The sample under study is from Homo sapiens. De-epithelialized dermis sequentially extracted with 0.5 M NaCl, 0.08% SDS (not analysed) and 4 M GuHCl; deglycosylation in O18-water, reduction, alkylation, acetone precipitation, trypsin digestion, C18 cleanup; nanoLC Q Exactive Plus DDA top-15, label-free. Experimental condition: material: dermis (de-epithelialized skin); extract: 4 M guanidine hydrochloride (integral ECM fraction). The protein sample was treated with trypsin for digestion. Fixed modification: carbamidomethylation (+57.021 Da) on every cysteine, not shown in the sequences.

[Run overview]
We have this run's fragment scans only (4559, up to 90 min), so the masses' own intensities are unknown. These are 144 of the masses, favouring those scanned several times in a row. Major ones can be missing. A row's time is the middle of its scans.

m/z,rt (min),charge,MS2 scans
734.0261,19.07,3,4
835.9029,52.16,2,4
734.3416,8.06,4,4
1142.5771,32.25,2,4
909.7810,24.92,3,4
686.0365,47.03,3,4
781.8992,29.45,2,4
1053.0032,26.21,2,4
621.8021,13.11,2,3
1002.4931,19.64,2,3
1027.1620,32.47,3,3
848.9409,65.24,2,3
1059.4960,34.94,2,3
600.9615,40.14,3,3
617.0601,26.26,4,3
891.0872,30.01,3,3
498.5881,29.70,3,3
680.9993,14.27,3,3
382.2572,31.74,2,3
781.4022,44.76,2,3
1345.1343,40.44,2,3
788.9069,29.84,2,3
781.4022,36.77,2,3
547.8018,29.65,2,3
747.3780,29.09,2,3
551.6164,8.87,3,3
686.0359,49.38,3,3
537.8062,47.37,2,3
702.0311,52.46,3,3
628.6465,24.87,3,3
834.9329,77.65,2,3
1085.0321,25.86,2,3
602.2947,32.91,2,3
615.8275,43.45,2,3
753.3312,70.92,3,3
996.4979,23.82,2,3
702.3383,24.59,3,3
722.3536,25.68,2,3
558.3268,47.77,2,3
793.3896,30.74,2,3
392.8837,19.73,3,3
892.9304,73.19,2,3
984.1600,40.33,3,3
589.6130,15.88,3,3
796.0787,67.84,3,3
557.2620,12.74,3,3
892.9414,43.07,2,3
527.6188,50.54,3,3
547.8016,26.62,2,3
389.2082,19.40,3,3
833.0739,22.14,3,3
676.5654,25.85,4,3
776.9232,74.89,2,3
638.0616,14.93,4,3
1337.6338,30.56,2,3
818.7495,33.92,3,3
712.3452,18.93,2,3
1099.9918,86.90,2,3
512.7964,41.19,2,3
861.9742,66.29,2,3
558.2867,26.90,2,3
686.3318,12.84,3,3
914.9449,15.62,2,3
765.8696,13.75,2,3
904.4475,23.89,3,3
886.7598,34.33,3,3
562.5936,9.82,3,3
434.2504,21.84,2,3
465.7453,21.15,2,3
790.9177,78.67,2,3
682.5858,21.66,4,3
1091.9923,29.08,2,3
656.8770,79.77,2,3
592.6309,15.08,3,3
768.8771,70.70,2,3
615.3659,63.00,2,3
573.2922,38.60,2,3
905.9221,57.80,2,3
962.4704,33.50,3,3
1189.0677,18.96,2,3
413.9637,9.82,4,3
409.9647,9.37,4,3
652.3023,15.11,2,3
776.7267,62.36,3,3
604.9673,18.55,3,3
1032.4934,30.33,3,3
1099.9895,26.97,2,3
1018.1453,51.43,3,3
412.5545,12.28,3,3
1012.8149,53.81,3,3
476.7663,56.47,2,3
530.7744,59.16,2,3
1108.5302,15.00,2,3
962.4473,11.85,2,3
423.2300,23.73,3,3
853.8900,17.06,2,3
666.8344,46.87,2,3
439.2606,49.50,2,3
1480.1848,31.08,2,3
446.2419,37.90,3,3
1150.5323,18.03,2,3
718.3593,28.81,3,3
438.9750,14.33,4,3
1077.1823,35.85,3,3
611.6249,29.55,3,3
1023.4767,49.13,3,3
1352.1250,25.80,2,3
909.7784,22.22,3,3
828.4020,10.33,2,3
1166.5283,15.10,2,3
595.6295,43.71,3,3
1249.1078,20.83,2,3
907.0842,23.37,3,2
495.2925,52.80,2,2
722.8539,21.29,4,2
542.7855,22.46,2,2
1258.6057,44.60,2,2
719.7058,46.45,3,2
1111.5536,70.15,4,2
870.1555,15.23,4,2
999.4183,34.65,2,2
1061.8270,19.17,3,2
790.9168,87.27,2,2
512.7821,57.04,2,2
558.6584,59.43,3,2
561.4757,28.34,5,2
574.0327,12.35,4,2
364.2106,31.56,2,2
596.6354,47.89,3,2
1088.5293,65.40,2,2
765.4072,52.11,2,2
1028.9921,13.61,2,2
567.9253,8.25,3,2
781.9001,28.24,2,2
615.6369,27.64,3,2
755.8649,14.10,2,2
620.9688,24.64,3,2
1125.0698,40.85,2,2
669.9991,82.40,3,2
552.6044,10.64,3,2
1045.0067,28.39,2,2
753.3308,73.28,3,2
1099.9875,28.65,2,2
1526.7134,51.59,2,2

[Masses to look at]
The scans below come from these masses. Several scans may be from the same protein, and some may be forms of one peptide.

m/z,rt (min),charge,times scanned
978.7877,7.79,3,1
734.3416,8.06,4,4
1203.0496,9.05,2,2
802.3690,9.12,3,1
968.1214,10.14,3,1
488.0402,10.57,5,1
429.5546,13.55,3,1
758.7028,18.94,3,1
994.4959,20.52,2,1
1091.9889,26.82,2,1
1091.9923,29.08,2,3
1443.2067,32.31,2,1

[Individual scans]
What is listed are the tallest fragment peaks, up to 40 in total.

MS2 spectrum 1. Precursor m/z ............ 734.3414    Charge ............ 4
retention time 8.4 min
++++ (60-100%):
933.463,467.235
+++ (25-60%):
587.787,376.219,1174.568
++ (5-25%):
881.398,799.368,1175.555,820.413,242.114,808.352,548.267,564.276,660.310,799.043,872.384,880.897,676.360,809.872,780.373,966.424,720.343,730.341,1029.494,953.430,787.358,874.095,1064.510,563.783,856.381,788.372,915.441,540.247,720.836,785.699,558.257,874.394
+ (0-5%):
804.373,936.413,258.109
Peaks accounted for: none made
Leading candidate: unknown

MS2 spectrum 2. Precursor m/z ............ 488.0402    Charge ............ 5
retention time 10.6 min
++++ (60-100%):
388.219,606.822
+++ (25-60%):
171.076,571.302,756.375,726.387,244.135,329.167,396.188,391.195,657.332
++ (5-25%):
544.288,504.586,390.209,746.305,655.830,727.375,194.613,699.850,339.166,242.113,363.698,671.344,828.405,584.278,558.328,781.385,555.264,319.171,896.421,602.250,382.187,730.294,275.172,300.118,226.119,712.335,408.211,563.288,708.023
Peaks accounted for:
m/z 388.219: y_4
m/z 606.822: y_13^2+
m/z 171.076: int(P[Oxidation]G)
m/z 571.302: y_12^2+
m/z 756.375: y_16^2+
m/z 396.188: int(P[Oxidation]GPAG)
m/z 391.195: b_9^2+
m/z 504.586: y_16^3+
m/z 194.613: y_4^2+
m/z 699.850: y_15^2+
m/z 339.166: int(P[Oxidation]GPA)
m/z 242.113: int(AGP[Oxidation])
m/z 671.344: y_14^2+
m/z 828.405: y_18^2+
m/z 584.278: int(P[Oxidation]GEAGR)
m/z 558.328: y_6
m/z 781.385: b_9
m/z 382.187: b_9-18^2+
m/z 275.172: y_3
m/z 300.118: int(P[Oxidation]GE)
m/z 226.119: int(GPA)
m/z 708.023: y_23^3+
Leading candidate: GSP[Oxidation]GPAGP[Oxidation]KGSP[Oxidation]GEAGRP[Oxidation]GEAGLP[Oxidation]GAK 20%; or GSP[Oxidation]GP[Oxidation]AGPKGSP[Oxidation]GEAGRP[Oxidation]GEAGLP[Oxidation]GAK 15%

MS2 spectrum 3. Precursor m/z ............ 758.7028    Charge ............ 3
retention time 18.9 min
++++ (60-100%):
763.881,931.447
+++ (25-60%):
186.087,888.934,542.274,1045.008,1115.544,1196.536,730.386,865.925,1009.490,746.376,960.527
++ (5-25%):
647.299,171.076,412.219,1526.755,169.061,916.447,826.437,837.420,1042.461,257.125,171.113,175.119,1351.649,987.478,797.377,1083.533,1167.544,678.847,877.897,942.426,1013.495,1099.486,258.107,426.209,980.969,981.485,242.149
Peaks accounted for:
m/z 763.881: y_16^2+
m/z 931.447: y_19^2+
m/z 186.087: b_2
m/z 1045.008: y_22^2+
m/z 1115.544: y_12
m/z 730.386: y_7
m/z 865.925: y_18^2+
m/z 1009.490: y_21^2+
m/z 171.076: int(P[Oxidation]G)
m/z 412.219: int(P[Oxidation]GP[Oxidation]K)
m/z 1526.755: y_16
m/z 169.061: b_2-17
m/z 916.447: y_9
m/z 837.420: y_17^2+
m/z 257.125: b_3
m/z 175.119: y_1
m/z 987.478: y_10
m/z 678.847: y_14^2+
m/z 258.107: int(AGE)
m/z 242.149: int(P[Oxidation]K)
Leading candidate: GQAGVMGFP[Oxidation]GP[Oxidation]KGAAGEP[Oxidation]GKAGER 75%

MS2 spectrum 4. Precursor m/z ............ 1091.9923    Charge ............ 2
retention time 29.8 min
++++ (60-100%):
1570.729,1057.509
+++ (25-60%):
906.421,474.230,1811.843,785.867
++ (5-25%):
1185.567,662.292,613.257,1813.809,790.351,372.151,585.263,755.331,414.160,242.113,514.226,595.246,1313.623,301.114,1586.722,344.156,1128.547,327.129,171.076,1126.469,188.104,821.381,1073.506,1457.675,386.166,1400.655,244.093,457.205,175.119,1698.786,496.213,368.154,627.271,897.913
Peaks accounted for:
m/z 1570.729: y_16
m/z 1057.509: y_10
m/z 906.421: y_19^2+
m/z 474.230: y_4
m/z 1811.843: y_19
m/z 785.867: y_16^2+
m/z 1185.567: y_12
m/z 662.292: y_6
m/z 613.257: b_8
m/z 790.351: y_7
m/z 372.151: b_5
m/z 585.263: a_8
m/z 242.113: int(GAP[Oxidation])
m/z 514.226: int(P[Oxidation]GSQGA)
m/z 595.246: b_8-18
m/z 1313.623: y_13
m/z 301.114: b_4
m/z 344.156: y_3-17
m/z 1128.547: y_11
m/z 171.076: int(P[Oxidation]G)
m/z 1126.469: b_14
m/z 821.381: y_17^2+
m/z 1457.675: y_15
m/z 386.166: int(P[Oxidation]GSQ)
m/z 1400.655: y_14
m/z 244.093: b_3
m/z 457.205: y_4-17
m/z 175.119: y_1
m/z 1698.786: y_18
m/z 897.913: y_19-17^2+
Leading candidate: GDAGAP[Oxidation]GAP[Oxidation]GSQGAPGLQGMP[Oxidation]GER 75%

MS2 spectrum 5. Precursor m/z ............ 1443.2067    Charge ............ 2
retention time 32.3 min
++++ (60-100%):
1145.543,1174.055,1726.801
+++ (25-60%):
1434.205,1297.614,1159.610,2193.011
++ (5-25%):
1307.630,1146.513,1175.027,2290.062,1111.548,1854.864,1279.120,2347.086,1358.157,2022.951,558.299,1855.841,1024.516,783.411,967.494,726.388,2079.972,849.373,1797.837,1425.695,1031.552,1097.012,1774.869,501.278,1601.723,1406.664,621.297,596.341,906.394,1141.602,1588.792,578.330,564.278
Peaks accounted for: none made
Leading candidate: unknown

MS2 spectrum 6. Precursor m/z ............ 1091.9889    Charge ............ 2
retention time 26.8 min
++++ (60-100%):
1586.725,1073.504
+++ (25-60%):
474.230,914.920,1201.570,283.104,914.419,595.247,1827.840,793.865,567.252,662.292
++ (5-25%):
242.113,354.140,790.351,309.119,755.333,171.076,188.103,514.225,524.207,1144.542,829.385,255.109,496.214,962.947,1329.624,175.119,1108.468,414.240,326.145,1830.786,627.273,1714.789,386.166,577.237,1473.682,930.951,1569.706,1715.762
Peaks accounted for:
m/z 1586.725: y_16
m/z 1073.504: y_10
m/z 474.230: y_4
m/z 1201.570: y_12
m/z 283.104: b_4-18
m/z 793.865: y_16^2+
m/z 662.292: y_6
m/z 242.113: int(GAP[Oxidation])
m/z 354.140: b_5-18
m/z 790.351: y_7
m/z 171.076: int(P[Oxidation]G)
m/z 514.225: int(P[Oxidation]GSQGA)
m/z 1144.542: y_11
m/z 829.385: y_17^2+
m/z 1329.624: y_13
m/z 175.119: y_1
m/z 1714.789: y_18
m/z 386.166: int(P[Oxidation]GSQ)
m/z 1473.682: y_15
m/z 1569.706: y_16-17
Leading candidate: GDAGAPGAP[Oxidation]GSQGAP[Oxidation]GLQGMP[Oxidation]GER 75%

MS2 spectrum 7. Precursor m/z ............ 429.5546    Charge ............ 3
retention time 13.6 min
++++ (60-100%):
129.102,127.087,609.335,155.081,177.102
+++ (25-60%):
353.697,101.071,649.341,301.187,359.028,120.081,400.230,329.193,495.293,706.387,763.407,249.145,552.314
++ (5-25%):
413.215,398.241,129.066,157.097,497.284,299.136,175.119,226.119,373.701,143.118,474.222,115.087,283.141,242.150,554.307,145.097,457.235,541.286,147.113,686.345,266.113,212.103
Peaks accounted for:
m/z 129.102: y_1-18
m/z 127.087: a_2
m/z 609.335: y_7
m/z 155.081: b_2
m/z 353.697: y_8^2+
m/z 101.071: Imm-Q
m/z 301.187: y_3
m/z 495.293: y_5
m/z 706.387: y_8
m/z 763.407: y_9
m/z 552.314: y_6
m/z 398.241: y_4
m/z 299.136: b_4
m/z 226.119: int(PQ)
m/z 283.141: int(GPQ)
m/z 147.113: y_1
m/z 212.103: int(GPG)
Leading candidate: GPSGPQGPGGPPGPK 99%

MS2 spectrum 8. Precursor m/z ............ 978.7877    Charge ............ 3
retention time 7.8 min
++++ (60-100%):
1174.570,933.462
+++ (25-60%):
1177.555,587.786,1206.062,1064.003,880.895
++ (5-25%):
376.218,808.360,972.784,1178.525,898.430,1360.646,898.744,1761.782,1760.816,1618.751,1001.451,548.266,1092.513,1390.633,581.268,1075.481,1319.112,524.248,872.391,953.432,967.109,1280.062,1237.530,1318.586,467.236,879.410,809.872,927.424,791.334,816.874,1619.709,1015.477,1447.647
Peaks accounted for:
m/z 1174.570: y_13
m/z 933.462: y_10
m/z 1177.555: y_26^2+
m/z 587.786: y_13^2+
m/z 1206.062: y_27^2+
m/z 1064.003: y_23^2+
m/z 880.895: b_20^2+
m/z 376.218: y_4
m/z 808.360: b_10
m/z 972.784: precursor-18^3+
m/z 1360.646: y_15
m/z 1618.751: y_18
m/z 1001.451: b_23^2+
m/z 548.266: y_6
m/z 1092.513: y_24^2+
m/z 1390.633: y_31^2+
m/z 581.268: b_7
m/z 1075.481: b_13
m/z 524.248: b_6
m/z 872.391: b_20-17^2+
m/z 1280.062: b_29^2+
m/z 467.236: y_10^2+
m/z 809.872: y_18^2+
m/z 927.424: y_31^3+
m/z 791.334: b_10-17
m/z 1015.477: y_22^2+
m/z 1447.647: y_16
Leading candidate: GPSGPQGP[Oxidation]GGPP[Oxidation]GP[Oxidation]KGNSGEP[Oxidation]GAP[Oxidation]GSKGDTGAK 40%

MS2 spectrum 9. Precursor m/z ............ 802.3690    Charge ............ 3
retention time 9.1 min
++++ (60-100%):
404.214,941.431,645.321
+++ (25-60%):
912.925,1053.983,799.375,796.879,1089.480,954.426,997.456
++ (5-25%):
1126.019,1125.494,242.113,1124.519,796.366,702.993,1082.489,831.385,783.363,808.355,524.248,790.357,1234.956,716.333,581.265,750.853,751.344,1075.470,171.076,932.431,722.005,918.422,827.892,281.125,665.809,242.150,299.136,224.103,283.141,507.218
Peaks accounted for:
m/z 404.214: y_4
m/z 941.431: y_21^2+
m/z 645.321: y_7
m/z 912.925: y_20^2+
m/z 1053.983: y_23^2+
m/z 799.375: y_17^2+
m/z 1089.480: y_12
m/z 1126.019: y_25^2+
m/z 242.113: b_3
m/z 796.366: precursor-18^3+
m/z 1082.489: y_24^2+
m/z 831.385: y_9
m/z 783.363: y_26^3+
m/z 808.355: b_10
m/z 524.248: b_6
m/z 790.357: b_10-18
m/z 581.265: b_7
m/z 750.853: y_16^2+
m/z 751.344: b_9
m/z 1075.470: b_13
m/z 171.076: int(GP[Oxidation])
m/z 932.431: y_21-18^2+
m/z 722.005: y_24^3+
m/z 918.422: y_10
m/z 827.892: y_18^2+
m/z 281.125: b_4-18
m/z 665.809: y_14^2+
m/z 242.150: int(P[Oxidation]K)
m/z 299.136: b_4
m/z 224.103: b_3-18
m/z 283.141: int(GPQ)
m/z 507.218: b_6-17
Leading candidate: GPSGPQGP[Oxidation]GGPP[Oxidation]GP[Oxidation]KGNSGEP[Oxidation]GAP[Oxidation]GSK 70%

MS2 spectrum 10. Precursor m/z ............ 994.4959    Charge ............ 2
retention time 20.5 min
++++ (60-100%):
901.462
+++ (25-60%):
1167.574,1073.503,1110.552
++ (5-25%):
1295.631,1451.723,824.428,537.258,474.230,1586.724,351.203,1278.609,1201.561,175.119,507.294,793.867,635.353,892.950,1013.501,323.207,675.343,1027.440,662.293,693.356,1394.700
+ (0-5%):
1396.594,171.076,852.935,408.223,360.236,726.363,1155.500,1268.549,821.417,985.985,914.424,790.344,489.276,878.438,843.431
Peaks accounted for:
m/z 901.462: y_19^2+
m/z 1167.574: y_12
m/z 1110.552: y_11
m/z 1295.631: y_13
m/z 1451.723: y_15
m/z 824.428: y_17^2+
m/z 351.203: int(PGPV)
m/z 1278.609: y_13-17
m/z 175.119: y_1
m/z 507.294: int(PGPVGV)
m/z 892.950: y_19-17^2+
m/z 1013.501: y_10
m/z 675.343: y_6
m/z 693.356: b_8
m/z 1394.700: y_14
m/z 171.076: int(P[Oxidation]G)
m/z 852.935: y_18^2+
m/z 408.223: int(PGPVG)
m/z 360.236: y_3
m/z 726.363: y_15^2+
m/z 821.417: b_9
m/z 985.985: precursor-17^2+
m/z 489.276: y_4
m/z 878.438: b_10
m/z 843.431: y_8
Leading candidate: GEPGPVGVQGPP[Oxidation]GPAGEEGKR 70%

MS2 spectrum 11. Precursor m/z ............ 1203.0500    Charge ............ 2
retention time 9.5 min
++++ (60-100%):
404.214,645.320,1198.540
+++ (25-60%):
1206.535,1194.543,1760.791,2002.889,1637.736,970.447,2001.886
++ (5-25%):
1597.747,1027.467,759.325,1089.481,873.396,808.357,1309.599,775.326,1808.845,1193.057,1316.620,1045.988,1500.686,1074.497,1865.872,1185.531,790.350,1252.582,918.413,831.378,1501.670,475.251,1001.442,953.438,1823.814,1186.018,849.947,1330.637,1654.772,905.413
Peaks accounted for:
m/z 404.214: y_4
m/z 645.320: y_7
m/z 1194.543: precursor-17^2+
m/z 1760.791: b_20
m/z 2002.889: b_23 isotope
m/z 1637.736: y_18-17
m/z 2001.886: b_23
m/z 1597.747: y_17
m/z 1089.481: y_12
m/z 808.357: b_10
m/z 1808.845: y_20
m/z 1316.620: b_15
m/z 1045.988: y_23^2+
m/z 1500.686: y_16
m/z 1074.497: y_24^2+
m/z 1865.872: y_21
m/z 790.350: b_10-18
m/z 918.413: y_10
m/z 831.378: y_9
m/z 475.251: y_5
m/z 1001.442: b_23^2+
m/z 1330.637: y_14
m/z 1654.772: y_18
m/z 905.413: b_11
Leading candidate: GP[Oxidation]SGPQGPGGPP[Oxidation]GP[Oxidation]KGNSGEP[Oxidation]GAP[Oxidation]GSK 70%

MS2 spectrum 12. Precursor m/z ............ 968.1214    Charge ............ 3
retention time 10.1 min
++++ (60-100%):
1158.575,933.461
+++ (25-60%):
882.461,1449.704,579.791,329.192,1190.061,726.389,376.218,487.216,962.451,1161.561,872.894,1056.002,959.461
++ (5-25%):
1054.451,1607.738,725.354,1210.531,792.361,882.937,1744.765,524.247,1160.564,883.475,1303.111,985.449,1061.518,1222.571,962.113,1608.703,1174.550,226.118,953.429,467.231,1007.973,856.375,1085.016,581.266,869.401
Peaks accounted for:
m/z 1158.575: y_13
m/z 933.461: y_10
m/z 579.791: y_13^2+
m/z 1190.061: y_27^2+
m/z 376.218: y_4
m/z 962.451: precursor-17^3+
m/z 872.894: b_20^2+
m/z 1056.002: y_23^2+
m/z 792.361: b_10
m/z 524.247: b_6
m/z 985.449: b_23^2+
m/z 1061.518: y_12
m/z 962.113: precursor-18^3+
m/z 226.118: int(PQ)
m/z 467.231: y_10^2+
m/z 581.266: b_7
Leading candidate: GPSGPQGPGGP[Oxidation]P[Oxidation]GPKGNSGEPGAP[Oxidation]GSKGDTGAK 20%; or GPSGPQGPGGPP[Oxidation]GP[Oxidation]KGNSGEPGAP[Oxidation]GSKGDTGAK 15%

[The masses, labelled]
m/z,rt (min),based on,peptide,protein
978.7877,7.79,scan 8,GPSGPQGP[Oxidation]GGPP[Oxidation]GP[Oxidation]KGNSGEP[Oxidation]GAP[Oxidation]GSKGDTGAK (only a guess),"COL1A1, if the peptide is right"
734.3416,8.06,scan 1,unknown,-
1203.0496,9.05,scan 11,GP[Oxidation]SGPQGPGGPP[Oxidation]GP[Oxidation]KGNSGEP[Oxidation]GAP[Oxidation]GSK (uncertain),"COL1A1, if the peptide is right"
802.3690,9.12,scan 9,GPSGPQGP[Oxidation]GGPP[Oxidation]GP[Oxidation]KGNSGEP[Oxidation]GAP[Oxidation]GSK (uncertain),"COL1A1, if the peptide is right"
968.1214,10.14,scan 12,GPSGPQGPGGP[Oxidation]P[Oxidation]GPKGNSGEPGAP[Oxidation]GSKGDTGAK (only a guess),"COL1A1, if the peptide is right"
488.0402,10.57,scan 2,GSP[Oxidation]GPAGP[Oxidation]KGSP[Oxidation]GEAGRP[Oxidation]GEAGLP[Oxidation]GAK (only a guess),"COL1A1, if the peptide is right"
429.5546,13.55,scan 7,GPSGPQGPGGPPGPK,COL1A1
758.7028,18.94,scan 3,GQAGVMGFP[Oxidation]GP[Oxidation]KGAAGEP[Oxidation]GKAGER (uncertain),"COL1A1, if the peptide is right"
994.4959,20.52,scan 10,GEPGPVGVQGPP[Oxidation]GPAGEEGKR (uncertain),"COL1A1, if the peptide is right"
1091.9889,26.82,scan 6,GDAGAPGAP[Oxidation]GSQGAP[Oxidation]GLQGMP[Oxidation]GER (uncertain),"COL1A1, if the peptide is right"
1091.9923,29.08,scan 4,GDAGAP[Oxidation]GAP[Oxidation]GSQGAPGLQGMP[Oxidation]GER (uncertain),"COL1A1, if the peptide is right"
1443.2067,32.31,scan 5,unknown,-